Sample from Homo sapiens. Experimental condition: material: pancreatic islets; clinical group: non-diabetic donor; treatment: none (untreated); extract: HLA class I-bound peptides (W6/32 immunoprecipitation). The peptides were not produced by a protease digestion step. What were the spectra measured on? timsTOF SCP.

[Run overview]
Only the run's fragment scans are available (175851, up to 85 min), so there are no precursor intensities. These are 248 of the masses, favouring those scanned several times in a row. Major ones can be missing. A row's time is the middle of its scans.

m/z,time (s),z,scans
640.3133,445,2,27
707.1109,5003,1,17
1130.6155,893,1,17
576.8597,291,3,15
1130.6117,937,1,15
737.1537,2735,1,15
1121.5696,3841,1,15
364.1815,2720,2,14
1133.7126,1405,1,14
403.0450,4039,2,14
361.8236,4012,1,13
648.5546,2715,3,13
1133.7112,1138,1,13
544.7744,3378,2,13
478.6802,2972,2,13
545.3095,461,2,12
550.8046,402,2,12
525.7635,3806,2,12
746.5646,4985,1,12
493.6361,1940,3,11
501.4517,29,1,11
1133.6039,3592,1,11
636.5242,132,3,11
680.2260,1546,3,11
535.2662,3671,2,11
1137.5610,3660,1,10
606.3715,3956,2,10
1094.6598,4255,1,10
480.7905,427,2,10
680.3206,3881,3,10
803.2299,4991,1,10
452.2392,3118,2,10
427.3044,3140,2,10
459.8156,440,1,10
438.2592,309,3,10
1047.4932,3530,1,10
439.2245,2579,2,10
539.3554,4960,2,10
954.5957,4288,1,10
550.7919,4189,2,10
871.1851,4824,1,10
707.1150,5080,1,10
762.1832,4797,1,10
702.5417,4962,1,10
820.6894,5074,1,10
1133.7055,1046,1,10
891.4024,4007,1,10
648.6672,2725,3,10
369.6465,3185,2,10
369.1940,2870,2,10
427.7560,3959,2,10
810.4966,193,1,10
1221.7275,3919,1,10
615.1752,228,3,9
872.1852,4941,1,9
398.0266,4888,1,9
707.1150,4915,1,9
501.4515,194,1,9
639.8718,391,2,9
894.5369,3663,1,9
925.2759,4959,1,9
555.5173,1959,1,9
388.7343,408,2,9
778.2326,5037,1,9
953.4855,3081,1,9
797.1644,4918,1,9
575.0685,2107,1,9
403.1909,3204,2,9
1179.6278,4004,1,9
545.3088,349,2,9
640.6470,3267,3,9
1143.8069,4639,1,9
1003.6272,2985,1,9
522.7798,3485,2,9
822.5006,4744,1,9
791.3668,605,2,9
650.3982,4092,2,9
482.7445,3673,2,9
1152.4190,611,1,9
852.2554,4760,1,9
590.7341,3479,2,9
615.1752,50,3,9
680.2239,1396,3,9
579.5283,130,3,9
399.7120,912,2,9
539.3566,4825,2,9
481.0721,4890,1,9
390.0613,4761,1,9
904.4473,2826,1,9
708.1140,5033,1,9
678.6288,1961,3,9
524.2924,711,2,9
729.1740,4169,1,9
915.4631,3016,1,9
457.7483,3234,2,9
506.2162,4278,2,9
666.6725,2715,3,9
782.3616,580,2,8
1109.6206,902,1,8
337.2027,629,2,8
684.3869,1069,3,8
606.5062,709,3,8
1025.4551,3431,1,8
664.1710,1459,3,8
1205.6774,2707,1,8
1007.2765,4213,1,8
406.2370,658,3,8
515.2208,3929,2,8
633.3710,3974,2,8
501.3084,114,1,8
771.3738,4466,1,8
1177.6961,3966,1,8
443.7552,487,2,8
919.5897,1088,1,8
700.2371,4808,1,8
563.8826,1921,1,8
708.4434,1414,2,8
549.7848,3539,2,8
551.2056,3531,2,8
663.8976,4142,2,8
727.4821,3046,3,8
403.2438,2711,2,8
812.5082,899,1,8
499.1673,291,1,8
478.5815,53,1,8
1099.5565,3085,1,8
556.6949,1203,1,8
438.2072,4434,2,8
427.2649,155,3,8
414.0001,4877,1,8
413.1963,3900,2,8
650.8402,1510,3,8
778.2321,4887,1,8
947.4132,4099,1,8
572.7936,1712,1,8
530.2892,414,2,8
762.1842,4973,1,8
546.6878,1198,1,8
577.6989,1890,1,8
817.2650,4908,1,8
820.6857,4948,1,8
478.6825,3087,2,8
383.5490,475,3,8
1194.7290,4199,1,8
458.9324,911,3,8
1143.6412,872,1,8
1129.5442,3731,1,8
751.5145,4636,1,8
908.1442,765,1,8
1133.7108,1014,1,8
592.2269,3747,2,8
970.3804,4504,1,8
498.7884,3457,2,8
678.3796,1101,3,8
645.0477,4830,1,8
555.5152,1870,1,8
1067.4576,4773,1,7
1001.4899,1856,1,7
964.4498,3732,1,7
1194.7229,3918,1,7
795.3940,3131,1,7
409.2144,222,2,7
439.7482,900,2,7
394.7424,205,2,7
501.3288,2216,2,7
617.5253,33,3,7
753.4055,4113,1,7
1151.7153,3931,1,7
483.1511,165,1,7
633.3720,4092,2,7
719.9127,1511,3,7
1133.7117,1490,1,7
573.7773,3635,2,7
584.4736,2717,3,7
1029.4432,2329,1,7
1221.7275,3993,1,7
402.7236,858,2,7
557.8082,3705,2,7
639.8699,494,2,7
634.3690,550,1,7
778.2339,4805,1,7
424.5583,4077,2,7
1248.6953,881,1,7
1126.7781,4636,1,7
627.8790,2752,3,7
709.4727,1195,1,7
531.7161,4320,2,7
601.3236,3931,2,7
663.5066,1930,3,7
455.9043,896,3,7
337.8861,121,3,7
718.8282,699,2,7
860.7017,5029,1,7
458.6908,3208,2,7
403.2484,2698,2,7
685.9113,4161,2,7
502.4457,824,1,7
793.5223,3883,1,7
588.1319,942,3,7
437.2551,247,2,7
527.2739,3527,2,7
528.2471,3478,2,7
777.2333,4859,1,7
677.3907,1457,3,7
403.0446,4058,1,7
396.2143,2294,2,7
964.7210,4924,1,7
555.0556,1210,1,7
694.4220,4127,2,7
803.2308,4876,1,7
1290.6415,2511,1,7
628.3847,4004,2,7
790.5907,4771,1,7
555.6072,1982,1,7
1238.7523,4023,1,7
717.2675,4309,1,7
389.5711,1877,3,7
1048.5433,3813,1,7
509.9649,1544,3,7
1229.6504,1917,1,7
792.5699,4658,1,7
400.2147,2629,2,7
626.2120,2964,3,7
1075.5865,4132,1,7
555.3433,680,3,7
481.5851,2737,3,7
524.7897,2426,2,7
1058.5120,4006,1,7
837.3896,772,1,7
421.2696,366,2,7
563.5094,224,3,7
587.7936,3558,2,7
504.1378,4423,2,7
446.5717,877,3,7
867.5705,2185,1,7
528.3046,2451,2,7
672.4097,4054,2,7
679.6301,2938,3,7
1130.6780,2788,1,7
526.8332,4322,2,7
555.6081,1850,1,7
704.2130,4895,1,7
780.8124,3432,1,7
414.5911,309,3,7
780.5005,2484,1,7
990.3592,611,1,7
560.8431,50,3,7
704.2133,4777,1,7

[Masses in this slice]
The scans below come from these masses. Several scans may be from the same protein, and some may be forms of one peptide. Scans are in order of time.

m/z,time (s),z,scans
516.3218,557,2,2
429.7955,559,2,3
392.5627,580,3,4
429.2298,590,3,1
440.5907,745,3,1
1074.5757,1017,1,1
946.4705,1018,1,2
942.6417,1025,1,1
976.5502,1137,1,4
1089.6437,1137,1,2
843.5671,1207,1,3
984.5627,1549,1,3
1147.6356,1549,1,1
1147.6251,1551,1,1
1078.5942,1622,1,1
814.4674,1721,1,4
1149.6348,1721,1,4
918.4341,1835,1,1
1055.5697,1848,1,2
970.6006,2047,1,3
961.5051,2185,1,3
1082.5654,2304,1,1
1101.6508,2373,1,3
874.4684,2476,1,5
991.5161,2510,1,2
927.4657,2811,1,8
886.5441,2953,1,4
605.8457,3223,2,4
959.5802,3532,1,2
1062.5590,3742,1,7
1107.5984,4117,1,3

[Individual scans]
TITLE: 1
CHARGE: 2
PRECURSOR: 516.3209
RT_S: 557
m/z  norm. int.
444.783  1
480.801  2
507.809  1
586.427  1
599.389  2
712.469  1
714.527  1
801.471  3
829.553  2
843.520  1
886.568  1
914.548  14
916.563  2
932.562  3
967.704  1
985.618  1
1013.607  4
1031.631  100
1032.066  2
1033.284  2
Best hit: AMDKKKVLV - confident
Marked peaks: 1031.631 precursor, 914.548 b8, 801.471 b7, 480.801 y8++, 829.553 y7, 586.427 y5, 507.809 precursor-NH3++, 886.568 a8, 714.527 y6

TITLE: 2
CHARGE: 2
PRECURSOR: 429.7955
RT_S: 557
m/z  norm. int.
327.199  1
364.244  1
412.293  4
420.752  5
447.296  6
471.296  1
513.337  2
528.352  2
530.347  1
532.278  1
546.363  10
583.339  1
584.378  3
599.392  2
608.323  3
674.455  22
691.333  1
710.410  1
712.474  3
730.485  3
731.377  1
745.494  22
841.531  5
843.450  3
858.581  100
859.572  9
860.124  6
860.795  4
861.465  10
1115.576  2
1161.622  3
Best hit: IAKVTAKK - confident
Marked peaks: 858.581 precursor, 674.455 y6, 745.494 y7, 546.363 y5, 859.572 precursor isotope, 447.296 y4, 412.293 b4, 712.474 b7, 584.378 b6, 513.337 b5, 528.352 y5-H2O, 364.244 y7-H2O++

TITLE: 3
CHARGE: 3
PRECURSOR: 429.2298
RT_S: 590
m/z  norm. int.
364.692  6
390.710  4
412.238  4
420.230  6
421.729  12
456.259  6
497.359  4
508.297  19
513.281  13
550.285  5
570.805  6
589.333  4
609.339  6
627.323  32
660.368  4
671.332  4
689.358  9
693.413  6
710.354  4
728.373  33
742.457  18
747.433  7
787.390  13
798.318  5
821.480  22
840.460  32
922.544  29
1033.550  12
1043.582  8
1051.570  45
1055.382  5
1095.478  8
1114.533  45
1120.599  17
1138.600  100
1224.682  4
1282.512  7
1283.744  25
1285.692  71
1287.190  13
Best hit: FSETGAGKHVPR - leaning
Marked peaks: 1138.600 y11, 1051.570 y10, 922.544 y9, 821.480 y8, 508.297 y4, 1120.599 y11-H2O, 1033.550 y10-H2O, 747.433 y7-NH3, 693.413 y6

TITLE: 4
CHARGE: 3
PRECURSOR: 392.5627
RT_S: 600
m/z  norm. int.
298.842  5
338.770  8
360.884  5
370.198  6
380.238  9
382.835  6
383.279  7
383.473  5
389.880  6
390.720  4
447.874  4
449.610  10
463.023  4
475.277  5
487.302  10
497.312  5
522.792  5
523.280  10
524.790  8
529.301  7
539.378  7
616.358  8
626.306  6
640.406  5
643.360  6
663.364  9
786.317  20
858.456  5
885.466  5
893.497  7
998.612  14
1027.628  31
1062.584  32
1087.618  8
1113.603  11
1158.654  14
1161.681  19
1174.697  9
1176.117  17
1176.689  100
Best hit: no confident match

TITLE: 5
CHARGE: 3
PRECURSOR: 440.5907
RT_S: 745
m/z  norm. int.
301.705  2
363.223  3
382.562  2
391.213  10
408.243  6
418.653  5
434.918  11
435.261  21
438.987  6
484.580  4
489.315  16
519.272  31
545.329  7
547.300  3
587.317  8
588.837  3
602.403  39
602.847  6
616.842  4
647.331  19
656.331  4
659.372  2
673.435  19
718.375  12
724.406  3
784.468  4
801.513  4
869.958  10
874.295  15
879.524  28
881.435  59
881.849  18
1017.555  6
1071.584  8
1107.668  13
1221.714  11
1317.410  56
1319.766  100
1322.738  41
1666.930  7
Best hit: RAYQQALSRVK - confident
Marked peaks: 1319.766 precursor, 602.403 y5, 519.272 b4, 647.331 b5, 673.435 y6, 489.315 y4, 718.375 b6, 434.918 precursor-NH3+++, 391.213 b3, 587.317 b10++, 801.513 y7, 784.468 y7-NH3, 363.223 a3, 301.705 y5++

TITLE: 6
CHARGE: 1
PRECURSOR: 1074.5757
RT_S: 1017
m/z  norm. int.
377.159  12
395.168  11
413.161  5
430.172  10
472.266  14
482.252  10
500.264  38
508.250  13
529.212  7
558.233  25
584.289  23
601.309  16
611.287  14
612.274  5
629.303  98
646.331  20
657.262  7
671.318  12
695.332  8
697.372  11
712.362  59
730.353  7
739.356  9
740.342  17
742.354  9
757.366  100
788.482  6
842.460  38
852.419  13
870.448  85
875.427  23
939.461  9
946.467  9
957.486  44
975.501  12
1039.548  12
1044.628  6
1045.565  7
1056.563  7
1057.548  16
Best hit: KAYHEQLSV - confident
Marked peaks: 757.366 b6, 629.303 b5, 870.448 b7, 712.362 y6, 957.486 b8, 842.460 a7, 500.264 b4, 558.233 internal YHEQ, 875.427 y7, 740.342 b6-NH3, 601.309 a5, 472.266 a4, 508.250 internal HEQL, 377.159 internal HEQ-H2O, 395.168 internal HEQ, 482.252 b4-H2O, 430.172 internal YHE, 939.461 b8-H2O, 739.356 b6-H2O, 946.467 y8, 695.332 y6-NH3, 612.274 b5-NH3

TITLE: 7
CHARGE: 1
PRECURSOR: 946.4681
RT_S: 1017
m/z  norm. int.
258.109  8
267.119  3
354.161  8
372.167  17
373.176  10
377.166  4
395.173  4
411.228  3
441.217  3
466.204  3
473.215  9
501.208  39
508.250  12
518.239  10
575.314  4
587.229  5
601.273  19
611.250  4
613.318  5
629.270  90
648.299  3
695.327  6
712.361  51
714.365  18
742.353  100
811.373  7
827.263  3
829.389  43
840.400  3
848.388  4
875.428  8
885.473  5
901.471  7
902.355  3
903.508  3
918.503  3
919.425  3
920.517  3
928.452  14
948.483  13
Against scan 6, this peptide measures about 128.11 Da lighter. Recurring here: that scan's y6 and y7. Shifted by that mass: that scan's b5 to 501.208 (b4 here), b6 to 629.270 (b5 here), b7 to 742.353 (b6 here), b8 to 829.389 (b7 here).
Best hit: AYHEQLSV - confident
Marked peaks: 742.353 b6, 629.270 b5, 712.361 y6, 829.389 b7, 501.208 b4, 601.273 a5, 714.365 a6, 372.167 b3, 928.452 precursor-H2O, 508.250 internal HEQL, 473.215 a4, 875.428 y7, 258.109 internal EQ, 811.373 b7-H2O, 695.327 y6-NH3, 611.250 b5-H2O, 395.173 internal HEQ, 575.314 y5

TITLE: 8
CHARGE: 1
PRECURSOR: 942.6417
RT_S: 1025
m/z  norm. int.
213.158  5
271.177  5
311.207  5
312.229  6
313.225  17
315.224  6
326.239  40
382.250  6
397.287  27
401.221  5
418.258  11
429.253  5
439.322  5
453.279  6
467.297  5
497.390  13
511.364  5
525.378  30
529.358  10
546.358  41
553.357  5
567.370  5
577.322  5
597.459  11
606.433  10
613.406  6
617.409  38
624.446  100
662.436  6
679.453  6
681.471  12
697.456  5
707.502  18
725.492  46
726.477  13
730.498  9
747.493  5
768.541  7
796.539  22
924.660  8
Best hit: VIIAKVTAK - confident
Marked peaks: 624.446 b6, 725.492 b7, 546.358 y5, 326.239 b3, 617.409 y6, 525.378 b5, 397.287 b4, 796.539 b8, 707.502 b7-H2O, 313.225 internal IAK, 497.390 a5, 418.258 y4, 606.433 b6-H2O, 730.498 y7, 924.660 precursor-H2O, 768.541 a8, 213.158 b2

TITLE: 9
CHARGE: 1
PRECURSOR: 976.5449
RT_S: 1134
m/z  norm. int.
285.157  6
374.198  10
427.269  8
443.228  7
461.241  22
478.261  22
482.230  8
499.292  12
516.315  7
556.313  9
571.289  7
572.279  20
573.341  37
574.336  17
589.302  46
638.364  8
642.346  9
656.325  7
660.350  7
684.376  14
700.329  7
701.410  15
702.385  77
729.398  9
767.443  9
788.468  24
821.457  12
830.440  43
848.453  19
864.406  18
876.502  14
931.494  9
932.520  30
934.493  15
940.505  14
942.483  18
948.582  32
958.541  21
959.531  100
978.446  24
Best hit: TSSKGQLQK - confident
Marked peaks: 959.531 precursor-NH3, 702.385 b7, 589.302 b6, 830.440 b8, 573.341 y5, 788.468 y7, 461.241 b5, 958.541 precursor-H2O, 572.279 b6-NH3, 574.336 y5 isotope, 684.376 b7-H2O, 499.292 y4-NH3, 556.313 y5-NH3, 427.269 internal KGQL, 571.289 b6-H2O, 516.315 y4, 443.228 b5-H2O

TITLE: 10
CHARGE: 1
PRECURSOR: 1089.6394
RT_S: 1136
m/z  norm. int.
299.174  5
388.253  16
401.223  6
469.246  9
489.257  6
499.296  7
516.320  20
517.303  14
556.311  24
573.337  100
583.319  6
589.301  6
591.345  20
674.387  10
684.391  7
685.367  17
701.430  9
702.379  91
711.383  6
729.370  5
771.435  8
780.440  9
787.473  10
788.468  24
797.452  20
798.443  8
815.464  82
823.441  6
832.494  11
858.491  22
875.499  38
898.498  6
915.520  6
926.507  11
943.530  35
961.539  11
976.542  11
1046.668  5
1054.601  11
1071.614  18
Against scan 9, the neutral mass is about 113.09 Da heavier. The peaks in common include that scan's y4, y5 and y7. Shifted by that mass: that scan's b7 to 815.464 (b8 here), b8 to 943.530 (b9 here).
Best hit: LTSSKGQLQK - confident
Marked peaks: 573.337 y5, 702.379 b7, 815.464 b8, 875.499 y8, 943.530 b9, 556.311 b6-H2O, 788.468 y7, 516.320 y4, 797.452 b8-H2O, 1071.614 precursor-H2O, 685.367 b7-NH3, 388.253 y3, 517.303 b5, 976.542 y9, 926.507 b9-NH3, 787.473 a8, 674.387 a7, 701.430 y6, 771.435 y7-NH3, 798.443 b8-NH3, 499.296 b5-H2O, 915.520 a9, 299.174 internal GQL

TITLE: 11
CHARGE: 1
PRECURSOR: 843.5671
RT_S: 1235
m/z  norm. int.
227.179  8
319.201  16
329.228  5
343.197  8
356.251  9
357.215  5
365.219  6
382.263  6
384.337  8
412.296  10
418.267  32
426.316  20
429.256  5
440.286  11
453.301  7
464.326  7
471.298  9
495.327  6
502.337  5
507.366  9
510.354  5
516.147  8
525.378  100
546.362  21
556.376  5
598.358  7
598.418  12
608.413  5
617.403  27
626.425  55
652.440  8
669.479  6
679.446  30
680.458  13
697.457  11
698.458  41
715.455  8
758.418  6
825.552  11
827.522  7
Against scan 8, this peptide measures about 99.07 Da lighter. Recurring here: that scan's y4, y5 and y6. Moved by the same mass: scan 8's b6 to 525.378 (b5 here), b7 to 626.425 (b6 here), b8 to 697.457 (b7 here).
Best hit: IIAKVTAK - confident
Marked peaks: 525.378 b5, 626.425 b6, 418.267 y4, 679.446 b7-H2O, 617.403 y6, 546.362 y5, 426.316 b4, 319.201 y3, 680.458 b7-H2O isotope, 697.457 b7, 825.552 precursor-H2O, 412.296 internal IAKV, 507.366 b5-H2O, 227.179 b2, 608.413 b6-H2O

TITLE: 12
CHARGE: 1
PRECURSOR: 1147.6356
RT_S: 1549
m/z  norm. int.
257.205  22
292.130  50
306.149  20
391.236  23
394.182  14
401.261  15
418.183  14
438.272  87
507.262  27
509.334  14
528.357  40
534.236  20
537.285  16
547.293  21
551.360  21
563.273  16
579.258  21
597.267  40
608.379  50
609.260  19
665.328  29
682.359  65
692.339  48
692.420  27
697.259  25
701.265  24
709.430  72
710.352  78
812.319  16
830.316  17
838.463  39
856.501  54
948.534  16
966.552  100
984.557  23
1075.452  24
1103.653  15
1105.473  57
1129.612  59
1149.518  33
Best hit: YQFTGIKKY - confident
Marked peaks: 966.552 b8, 438.272 y3, 710.352 b6, 709.430 y6, 682.359 a6, 1129.612 precursor-H2O, 856.501 y7, 608.379 y5, 292.130 b2, 692.339 b6-H2O, 597.267 b5, 838.463 b7, 984.557 y8, 579.258 b5-H2O, 551.360 y4, 306.149 internal FTG, 948.534 b8-H2O

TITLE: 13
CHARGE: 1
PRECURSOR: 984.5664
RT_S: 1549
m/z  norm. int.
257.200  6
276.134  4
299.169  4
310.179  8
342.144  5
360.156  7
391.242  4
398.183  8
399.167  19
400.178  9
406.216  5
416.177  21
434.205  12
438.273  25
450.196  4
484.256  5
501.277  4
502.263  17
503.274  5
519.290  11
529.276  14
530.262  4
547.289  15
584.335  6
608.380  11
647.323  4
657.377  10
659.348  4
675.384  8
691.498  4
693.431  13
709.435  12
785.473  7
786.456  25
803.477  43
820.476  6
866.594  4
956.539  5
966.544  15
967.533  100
Relative to scan 12, the neutral mass is about 163.07 Da lighter. Shared peaks include that scan's y3, y5 and y6. Moved by the same mass: scan 12's b5 to 434.205 (b4 here), b6 to 547.289 (b5 here), b7 to 675.384 (b6 here), b8 to 803.477 (b7 here).
Best hit: QFTGIKKY - confident
Marked peaks: 967.533 precursor-NH3, 803.477 b7, 438.273 y3, 786.456 b7-NH3, 966.544 precursor-H2O, 547.289 b5, 529.276 b5-H2O, 709.435 y6, 434.205 b4, 519.290 a5, 608.380 y5, 657.377 b6-H2O, 675.384 b6, 310.179 y2, 785.473 b7-H2O, 257.200 internal KK, 406.216 a4, 530.262 b5-NH3, 276.134 b2

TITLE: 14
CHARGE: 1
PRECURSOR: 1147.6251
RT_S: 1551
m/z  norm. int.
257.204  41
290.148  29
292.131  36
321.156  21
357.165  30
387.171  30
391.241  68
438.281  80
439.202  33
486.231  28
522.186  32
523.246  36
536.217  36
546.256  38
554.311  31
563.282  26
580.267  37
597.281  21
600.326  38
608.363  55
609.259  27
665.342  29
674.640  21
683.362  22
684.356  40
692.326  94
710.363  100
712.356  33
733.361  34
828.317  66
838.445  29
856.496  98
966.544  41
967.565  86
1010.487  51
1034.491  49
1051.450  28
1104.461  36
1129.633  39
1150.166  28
Same precursor as scan 12 and at about the same time. The peaks in common include that scan's b2, b5, b6, b7, b8, y3 and y7.
Best hit: YQFTGIKKY - confident
Marked peaks: 710.363 b6, 856.496 y7, 692.326 b6-H2O, 967.565 y8-NH3, 438.281 y3, 608.363 y5, 966.544 b8, 1129.633 precursor-H2O, 580.267 b5-NH3, 292.131 b2, 439.202 b3, 838.445 b7, 597.281 b5

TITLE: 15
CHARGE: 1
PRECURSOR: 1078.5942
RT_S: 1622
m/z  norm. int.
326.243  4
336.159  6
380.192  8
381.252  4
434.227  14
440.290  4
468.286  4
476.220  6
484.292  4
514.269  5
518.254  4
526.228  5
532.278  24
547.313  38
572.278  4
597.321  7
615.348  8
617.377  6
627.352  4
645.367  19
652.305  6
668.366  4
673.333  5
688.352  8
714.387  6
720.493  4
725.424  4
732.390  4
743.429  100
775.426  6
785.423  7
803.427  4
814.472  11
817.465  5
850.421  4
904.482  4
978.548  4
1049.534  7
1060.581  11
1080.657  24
Best hit: TYAPVISAEK - confident
Marked peaks: 743.429 y7, 547.313 y5, 532.278 b5, 645.367 b6, 434.227 y4, 1060.581 precursor-H2O, 814.472 y8, 785.423 b8-H2O, 597.321 internal PVISAE, 336.159 b3, 714.387 b7-H2O, 617.377 a6, 514.269 b5-H2O, 725.424 y7-H2O, 468.286 internal PVISA, 381.252 internal APVI, 803.427 b8, 627.352 b6-H2O, 732.390 b7

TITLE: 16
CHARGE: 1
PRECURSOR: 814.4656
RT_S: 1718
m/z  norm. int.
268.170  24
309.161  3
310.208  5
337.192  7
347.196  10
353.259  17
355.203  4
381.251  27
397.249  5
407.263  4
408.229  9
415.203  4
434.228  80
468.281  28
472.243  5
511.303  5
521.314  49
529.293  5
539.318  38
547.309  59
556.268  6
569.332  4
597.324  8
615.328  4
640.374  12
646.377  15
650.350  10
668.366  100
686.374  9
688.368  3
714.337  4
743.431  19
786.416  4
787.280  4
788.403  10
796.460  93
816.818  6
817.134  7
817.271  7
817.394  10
Compared with scan 15, this peptide measures about 264.13 Da lighter. Shared peaks include that scan's y4, y5 and y7.
Best hit: APVISAEK - confident
Marked peaks: 668.366 b7, 796.460 precursor-H2O, 434.228 y4, 547.309 y5, 521.314 b6-H2O, 539.318 b6, 468.281 b5, 381.251 b4, 268.170 b3, 743.431 y7, 353.259 a4, 646.377 y6, 640.374 a7, 347.196 y3, 650.350 b7-H2O, 597.324 internal PVISAE, 397.249 internal PVIS, 310.208 internal PVI, 529.293 y5-H2O

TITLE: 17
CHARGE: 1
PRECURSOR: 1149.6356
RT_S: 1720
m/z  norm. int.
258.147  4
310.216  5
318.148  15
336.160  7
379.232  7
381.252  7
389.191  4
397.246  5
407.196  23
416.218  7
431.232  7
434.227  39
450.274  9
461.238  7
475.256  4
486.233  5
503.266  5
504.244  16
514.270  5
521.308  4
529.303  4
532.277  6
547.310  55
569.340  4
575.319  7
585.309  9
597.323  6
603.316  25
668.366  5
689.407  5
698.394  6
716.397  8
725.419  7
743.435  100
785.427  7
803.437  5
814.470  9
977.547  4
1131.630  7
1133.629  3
Against scan 15, the neutral mass is about 71.04 Da heavier. The peaks in common include that scan's y4, y5, y7 and y8. Moved by the same mass: that scan's b3 to 407.196 (b4 here), b5 to 603.316 (b6 here), b6 to 716.397 (b7 here), b7 to 803.437 (b8 here).
Best hit: ATYAPVISAEK - confident
Marked peaks: 743.435 y7, 547.310 y5, 434.227 y4, 603.316 b6, 407.196 b4, 504.244 b5, 585.309 b6-H2O, 814.470 y8, 716.397 b7, 416.218 y4-H2O, 1131.630 precursor-H2O, 575.319 a6, 785.427 b8-H2O, 725.419 y7-H2O, 336.160 b3, 381.252 internal APVI, 431.232 internal YAPV, 597.323 internal PVISAE, 698.394 b7-H2O, 803.437 b8, 310.216 internal PVI, 486.233 b5-H2O, 397.246 internal PVIS, 977.547 y9, 258.147 y2-H2O, 529.303 y5-H2O

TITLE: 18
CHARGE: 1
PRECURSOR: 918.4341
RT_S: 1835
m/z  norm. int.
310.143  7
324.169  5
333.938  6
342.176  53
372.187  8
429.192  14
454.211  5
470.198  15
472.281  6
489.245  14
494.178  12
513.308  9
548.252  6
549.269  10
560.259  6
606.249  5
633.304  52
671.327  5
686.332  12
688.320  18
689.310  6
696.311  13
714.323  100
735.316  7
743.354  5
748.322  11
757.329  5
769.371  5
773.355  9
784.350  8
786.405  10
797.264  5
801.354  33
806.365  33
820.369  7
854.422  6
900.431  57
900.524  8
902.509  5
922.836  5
Best hit: GLDSGFHSV - confident
Marked peaks: 714.323 b7, 900.431 precursor-H2O, 342.176 y3, 633.304 y6, 801.354 b8, 429.192 internal SGFH, 489.245 y4, 696.311 b7-H2O, 686.332 a7, 748.322 y7, 773.355 a8, 324.169 y3-H2O

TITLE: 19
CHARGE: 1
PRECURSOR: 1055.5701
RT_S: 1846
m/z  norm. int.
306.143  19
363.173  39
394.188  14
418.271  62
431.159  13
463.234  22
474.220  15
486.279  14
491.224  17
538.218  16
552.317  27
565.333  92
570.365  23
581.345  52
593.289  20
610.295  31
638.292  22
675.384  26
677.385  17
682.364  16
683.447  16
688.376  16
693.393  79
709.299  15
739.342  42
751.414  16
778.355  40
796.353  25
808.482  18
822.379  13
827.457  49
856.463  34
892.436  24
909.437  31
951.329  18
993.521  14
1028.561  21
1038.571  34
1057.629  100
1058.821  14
Best hit: AQYQFTGIK - confident
Marked peaks: 565.333 y5, 693.393 y6, 418.271 y4, 739.342 b6, 778.355 b7-H2O, 363.173 b3, 856.463 y7, 909.437 b8, 610.295 a5, 675.384 y6-H2O, 796.353 b7, 892.436 b8-NH3, 638.292 b5, 463.234 a4, 306.143 internal FTG, 491.224 b4

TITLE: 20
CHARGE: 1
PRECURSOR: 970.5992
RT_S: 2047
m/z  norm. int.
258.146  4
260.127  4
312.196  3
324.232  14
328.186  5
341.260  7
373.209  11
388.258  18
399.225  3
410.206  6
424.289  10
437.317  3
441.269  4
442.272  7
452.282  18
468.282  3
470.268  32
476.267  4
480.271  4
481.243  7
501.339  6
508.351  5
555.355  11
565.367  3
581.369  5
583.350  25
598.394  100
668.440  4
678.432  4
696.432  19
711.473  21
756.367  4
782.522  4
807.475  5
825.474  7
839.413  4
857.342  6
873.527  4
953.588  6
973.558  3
Best hit: TSALPIIQK - confident
Marked peaks: 598.394 y5, 470.268 b5, 583.350 b6, 711.473 y6, 696.432 b7, 452.282 internal PIIQ, 388.258 y3, 324.232 internal LPI, 555.355 a6, 373.209 b4, 442.272 a5, 501.339 y4, 953.588 precursor-NH3, 581.369 y5-NH3, 807.475 b8-NH3, 668.440 a7, 782.522 y7, 678.432 b7-H2O, 260.127 b3, 437.317 internal LPII

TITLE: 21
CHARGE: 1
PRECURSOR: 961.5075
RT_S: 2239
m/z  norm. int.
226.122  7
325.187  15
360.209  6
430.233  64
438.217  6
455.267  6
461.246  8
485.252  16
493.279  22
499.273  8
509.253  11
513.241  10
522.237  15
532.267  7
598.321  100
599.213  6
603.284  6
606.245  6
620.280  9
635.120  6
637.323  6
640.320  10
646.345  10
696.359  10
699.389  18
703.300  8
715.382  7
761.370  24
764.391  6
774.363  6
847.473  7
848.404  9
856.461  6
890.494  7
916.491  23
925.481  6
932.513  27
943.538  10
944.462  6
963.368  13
Best hit: SIYPAPQVS - confident
Marked peaks: 598.321 y6, 430.233 y4, 761.370 y7, 493.279 internal PAPQV, 325.187 internal PQV, 461.246 b4, 532.267 b5, 944.462 precursor-NH3, 856.461 b8

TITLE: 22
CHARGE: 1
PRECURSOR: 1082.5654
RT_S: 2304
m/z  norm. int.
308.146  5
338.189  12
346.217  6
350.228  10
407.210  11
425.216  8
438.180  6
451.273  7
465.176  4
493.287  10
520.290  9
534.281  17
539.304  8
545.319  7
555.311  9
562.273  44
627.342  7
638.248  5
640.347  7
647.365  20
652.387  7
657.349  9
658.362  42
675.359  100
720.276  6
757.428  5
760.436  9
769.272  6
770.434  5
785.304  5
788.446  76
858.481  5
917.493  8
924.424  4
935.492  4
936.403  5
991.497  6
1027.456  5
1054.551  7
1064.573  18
Best hit: HSTVHLIEF - confident
Marked peaks: 675.359 b6, 788.446 b7, 562.273 b5, 658.362 y5, 647.365 a6, 1064.573 precursor-H2O, 534.281 a5, 338.189 internal TVH, 407.210 b4-H2O, 493.287 internal HLIE, 657.349 b6-H2O, 425.216 b4, 917.493 b8, 640.347 y5-H2O, 451.273 internal TVHL, 858.481 y7, 757.428 y6, 770.434 b7-H2O

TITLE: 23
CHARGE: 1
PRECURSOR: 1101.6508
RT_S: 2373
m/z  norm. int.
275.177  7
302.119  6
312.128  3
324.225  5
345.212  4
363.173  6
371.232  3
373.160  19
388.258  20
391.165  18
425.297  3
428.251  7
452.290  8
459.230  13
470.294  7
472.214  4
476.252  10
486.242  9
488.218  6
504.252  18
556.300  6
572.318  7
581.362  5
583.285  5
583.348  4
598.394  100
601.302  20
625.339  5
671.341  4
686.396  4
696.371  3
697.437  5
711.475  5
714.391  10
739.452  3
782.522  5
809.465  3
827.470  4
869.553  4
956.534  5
Relative to scan 20, this peptide measures about 131.05 Da heavier. Recurring here: scan 20's y3, y5, y6 and y7. Shifted by that mass: that scan's b4 to 504.252 (b5 here), b6 to 714.391 (b7 here), b7 to 827.470 (b8 here).
Best hit: MTSALPIIQK - confident
Marked peaks: 598.394 y5, 388.258 y3, 601.302 b6, 391.165 b4, 504.252 b5, 714.391 b7, 476.252 a5, 486.242 b5-H2O, 452.290 internal PIIQ, 275.177 y2, 363.173 a4, 711.475 y6, 324.225 internal LPI, 583.285 b6-H2O, 581.362 y5-NH3, 782.522 y7, 827.470 b8, 869.553 y8, 686.396 a7, 809.465 b8-H2O, 696.371 b7-H2O

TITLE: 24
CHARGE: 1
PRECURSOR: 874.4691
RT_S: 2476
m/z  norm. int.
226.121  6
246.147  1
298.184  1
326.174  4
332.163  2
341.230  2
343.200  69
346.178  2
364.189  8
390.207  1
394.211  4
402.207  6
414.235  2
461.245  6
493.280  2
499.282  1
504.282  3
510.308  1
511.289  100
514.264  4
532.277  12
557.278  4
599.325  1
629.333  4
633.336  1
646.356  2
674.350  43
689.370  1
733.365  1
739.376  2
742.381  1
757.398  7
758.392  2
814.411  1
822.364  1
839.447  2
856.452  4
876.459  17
Compared with scan 21, this peptide measures about 87.04 Da lighter. The peaks in common include that scan's b4 and b5. Shifted by that mass: scan 21's y4 to 343.200 (y3 here), y6 to 511.289 (y5 here).
Best hit: SIYPAPQV - confident
Marked peaks: 511.289 y5, 343.200 y3, 674.350 y6, 532.277 b5, 364.189 b3, 757.398 b7, 461.245 b4, 226.121 internal PQ, 856.452 precursor-H2O, 394.211 internal PAPQ, 514.264 b5-H2O, 629.333 b6, 504.282 a5, 332.163 internal YPA, 414.235 y4, 758.392 b7 isotope, 739.376 b7-H2O, 246.147 y2

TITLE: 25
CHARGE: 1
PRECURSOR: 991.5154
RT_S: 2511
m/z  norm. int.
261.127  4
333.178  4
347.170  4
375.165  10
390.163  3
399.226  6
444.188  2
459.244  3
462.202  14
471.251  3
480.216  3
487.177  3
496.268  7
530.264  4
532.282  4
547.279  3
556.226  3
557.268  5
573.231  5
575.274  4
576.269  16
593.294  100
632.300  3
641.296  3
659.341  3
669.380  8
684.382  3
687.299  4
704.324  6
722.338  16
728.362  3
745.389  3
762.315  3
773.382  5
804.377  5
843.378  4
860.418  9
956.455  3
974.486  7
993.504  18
Best hit: AVVEPYNSI - confident
Marked peaks: 593.294 y5, 722.338 y6, 576.269 y5-NH3, 462.202 internal PYNS, 375.165 internal PYN, 860.418 b8, 974.486 precursor-NH3, 399.226 b4, 704.324 y6-H2O, 773.382 b7, 804.377 y7-NH3, 261.127 internal PY, 333.178 y3, 659.341 b6, 390.163 internal EPY, 745.389 a7

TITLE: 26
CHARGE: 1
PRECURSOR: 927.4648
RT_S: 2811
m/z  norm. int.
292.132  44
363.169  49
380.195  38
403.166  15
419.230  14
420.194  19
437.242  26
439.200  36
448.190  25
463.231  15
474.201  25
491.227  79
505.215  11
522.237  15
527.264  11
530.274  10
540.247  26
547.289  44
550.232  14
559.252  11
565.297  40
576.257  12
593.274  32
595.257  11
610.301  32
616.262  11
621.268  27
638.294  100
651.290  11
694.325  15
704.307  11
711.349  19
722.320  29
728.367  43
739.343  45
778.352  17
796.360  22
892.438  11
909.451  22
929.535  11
Compared with scan 19, this peptide measures about 128.11 Da lighter. The peaks in common include scan 19's b3, b4, b5, b6 and b7. Moved by the same mass: that scan's y6 to 565.297 (y5 here), y7 to 728.367 (y6 here).
Best hit: AQYQFTGI - confident
Marked peaks: 638.294 b5, 491.227 b4, 363.169 b3, 739.343 b6, 292.132 internal QY, 547.289 y5-H2O, 728.367 y6, 565.297 y5, 439.200 internal YQF, 610.301 a5, 722.320 b6-NH3, 621.268 b5-NH3, 437.242 y4, 540.247 internal YQFT, 474.201 b4-NH3, 796.360 b7, 909.451 precursor-H2O, 420.194 internal QYQ, 711.349 y6-NH3, 778.352 b7-H2O, 463.231 a4, 419.230 y4-H2O

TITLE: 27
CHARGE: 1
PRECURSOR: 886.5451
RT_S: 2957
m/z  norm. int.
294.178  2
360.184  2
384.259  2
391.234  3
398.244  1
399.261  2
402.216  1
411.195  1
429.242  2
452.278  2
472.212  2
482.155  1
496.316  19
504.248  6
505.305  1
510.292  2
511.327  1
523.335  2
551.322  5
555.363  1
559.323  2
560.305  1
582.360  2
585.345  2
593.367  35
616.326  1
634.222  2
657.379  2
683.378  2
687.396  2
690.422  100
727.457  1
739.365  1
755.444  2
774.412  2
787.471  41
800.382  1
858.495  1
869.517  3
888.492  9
Best hit: VPPPPPVAL - confident
Marked peaks: 690.422 y7, 787.471 y8, 593.367 y6, 496.316 y5, 869.517 precursor-NH3, 391.234 b4, 399.261 y4, 559.323 internal PPPPVA, 755.444 b8, 585.345 b6, 294.178 b3, 727.457 a8

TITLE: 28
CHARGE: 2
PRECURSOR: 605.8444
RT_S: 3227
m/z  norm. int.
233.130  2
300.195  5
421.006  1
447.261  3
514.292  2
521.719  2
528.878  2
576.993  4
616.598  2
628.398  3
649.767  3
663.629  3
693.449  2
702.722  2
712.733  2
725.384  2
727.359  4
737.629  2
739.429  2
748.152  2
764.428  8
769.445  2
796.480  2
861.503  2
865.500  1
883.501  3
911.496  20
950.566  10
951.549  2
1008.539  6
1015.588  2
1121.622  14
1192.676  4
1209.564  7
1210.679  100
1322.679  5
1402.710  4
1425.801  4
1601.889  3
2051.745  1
Best hit: PYPRIHFPLA - fairly confident
Marked peaks: 1210.679 precursor, 911.496 b7, 1121.622 b9, 950.566 y8, 764.428 b6, 1008.539 b8, 300.195 y3, 883.501 a7, 447.261 y4, 233.130 a2, 514.292 b4

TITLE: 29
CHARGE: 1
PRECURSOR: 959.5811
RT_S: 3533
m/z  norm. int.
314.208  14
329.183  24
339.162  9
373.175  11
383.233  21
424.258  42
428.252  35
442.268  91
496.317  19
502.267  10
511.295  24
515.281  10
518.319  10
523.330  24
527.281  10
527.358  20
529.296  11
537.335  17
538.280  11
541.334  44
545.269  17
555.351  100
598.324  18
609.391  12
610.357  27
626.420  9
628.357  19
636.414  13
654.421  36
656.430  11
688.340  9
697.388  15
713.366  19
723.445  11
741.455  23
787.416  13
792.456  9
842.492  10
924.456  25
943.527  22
Best hit: LISQIVSSI - confident
Marked peaks: 555.351 b5, 442.268 b4, 424.258 b4-H2O, 654.421 b6, 428.252 internal SQIV, 329.183 internal ISQ, 741.455 b7, 527.358 a5, 537.335 b5-H2O, 314.208 b3, 636.414 b6-H2O, 723.445 b7-H2O, 518.319 y5, 626.420 a6

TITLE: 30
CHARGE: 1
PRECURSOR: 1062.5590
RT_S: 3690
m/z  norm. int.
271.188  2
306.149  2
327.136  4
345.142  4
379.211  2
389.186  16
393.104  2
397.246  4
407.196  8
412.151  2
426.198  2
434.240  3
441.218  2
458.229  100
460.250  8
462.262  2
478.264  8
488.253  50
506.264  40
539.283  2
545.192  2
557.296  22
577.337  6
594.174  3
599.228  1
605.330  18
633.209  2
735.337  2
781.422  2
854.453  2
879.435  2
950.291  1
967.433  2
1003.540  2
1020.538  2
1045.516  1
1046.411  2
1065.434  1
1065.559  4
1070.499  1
Best hit: [-17.0265]-QPPTVVPGGDL - confident
Marked peaks: 458.229 y5, 488.253 b5-H2O, 506.264 b5, 557.296 y6, 605.330 b6, 407.196 b4, 478.264 a5, 577.337 a6, 397.246 internal PTVV, 327.136 internal PGGD, 306.149 b3, 539.283 y6-H2O, 854.453 y9, 1045.516 precursor-NH3

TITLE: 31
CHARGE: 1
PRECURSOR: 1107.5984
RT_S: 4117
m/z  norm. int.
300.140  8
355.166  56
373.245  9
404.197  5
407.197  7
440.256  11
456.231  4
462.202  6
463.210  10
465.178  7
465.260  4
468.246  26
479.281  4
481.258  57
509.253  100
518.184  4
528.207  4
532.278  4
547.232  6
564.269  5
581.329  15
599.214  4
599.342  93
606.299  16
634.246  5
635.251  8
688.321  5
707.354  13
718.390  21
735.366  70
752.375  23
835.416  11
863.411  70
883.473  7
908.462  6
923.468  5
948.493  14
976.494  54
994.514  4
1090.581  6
Best hit: [-17.0265]-QLFHPEQLI - leaning; alternatively [-17.0265]-QIFHPEQLI - doubtful
Marked peaks, taking the likeliest candidate: 509.253 b4, 599.342 y5, 863.411 b7, 481.258 a4, 355.166 internal PEQ, 976.494 b8, 468.246 internal PEQL, 718.390 y6-H2O, 606.299 b5, 581.329 y5-H2O, 948.493 a8, 835.416 a7, 373.245 y3, 883.473 y7

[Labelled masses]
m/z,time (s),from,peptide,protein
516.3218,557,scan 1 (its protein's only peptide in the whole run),AMDKKKVLV,PSMC5 (rests on one peptide)
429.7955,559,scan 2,IAKVTAKK,APOOL
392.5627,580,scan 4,not assigned,-
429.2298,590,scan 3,FSETGAGKHVPR (uncertain),"TUBA1B (or a close relative), if the peptide is right"
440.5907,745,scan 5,RAYQQALSRVK,PLIN2
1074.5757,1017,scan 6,KAYHEQLSV,TUBA1B (or a close relative)
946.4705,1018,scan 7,AYHEQLSV,TUBA1B (or a close relative)
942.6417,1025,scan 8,VIIAKVTAK,APOOL
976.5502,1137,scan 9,TSSKGQLQK,PLIN2
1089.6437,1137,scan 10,LTSSKGQLQK,PLIN2
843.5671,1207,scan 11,IIAKVTAK,APOOL
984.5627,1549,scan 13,QFTGIKKY,ATP5MK
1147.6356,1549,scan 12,YQFTGIKKY,ATP5MK
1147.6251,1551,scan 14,YQFTGIKKY,ATP5MK
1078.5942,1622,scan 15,TYAPVISAEK,TUBA1B (or a close relative)
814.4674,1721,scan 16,APVISAEK,TUBA1B (or a close relative)
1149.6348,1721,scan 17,ATYAPVISAEK,TUBA1B (or a close relative)
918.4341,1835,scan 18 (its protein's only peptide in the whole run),GLDSGFHSV,LRCH4 (rests on one peptide)
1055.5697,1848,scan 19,AQYQFTGIK,ATP5MK
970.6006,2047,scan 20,TSALPIIQK,PLIN2
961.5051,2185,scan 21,SIYPAPQVS,TUBA1B (or a close relative)
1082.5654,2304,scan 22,HSTVHLIEF,PLIN2
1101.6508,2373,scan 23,MTSALPIIQK,PLIN2
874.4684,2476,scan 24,SIYPAPQV,TUBA1B (or a close relative)
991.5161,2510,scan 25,AVVEPYNSI,TUBA1B (or a close relative)
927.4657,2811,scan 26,AQYQFTGI,ATP5MK
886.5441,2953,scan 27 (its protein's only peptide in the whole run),VPPPPPVAL,YLPM1 (rests on one peptide)
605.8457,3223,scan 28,PYPRIHFPLA,TUBA1B (or a close relative)
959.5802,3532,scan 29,LISQIVSSI,TUBA1B (or a close relative)
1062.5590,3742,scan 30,[-17.0265]-QPPTVVPGGDL,TUBA1B (or a close relative)
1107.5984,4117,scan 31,[-17.0265]-QLFHPEQLI (I or L uncertain),TUBA1B (or a close relative)

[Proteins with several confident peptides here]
- Scans 2, 8 and 11: 3 peptides of MICOS complex subunit MIC27 (APOOL, Q6UXV4). These scans cover residues 158-167 of its 268 residues.
- Scans 5, 9, 10, 20, 22 and 23: 6 peptides of Perilipin-2 (PLIN2, Q99541). These scans cover residues 62-71, 230-240, 254-262 and 371-380 of its 437 residues.
- Scans 6, 7, 15, 16, 17, 21, 24, 25, 28, 29, 30 and 31: 12 peptides of Tubulin alpha-1B chain (TUBA1B, P68363). These scans cover residues 85-93, 170-178, 180-188, 230-238, 261-288 and 358-368 of its 451 residues. Each could also come from a close relative. Scan 3 may belong here too.
- Scans 12, 13, 14, 19 and 26: 4 peptides of ATP synthase F(0) complex subunit k, mitochondrial (ATP5MK, Q96IX5). These scans cover residues 8-18 of its 58 residues.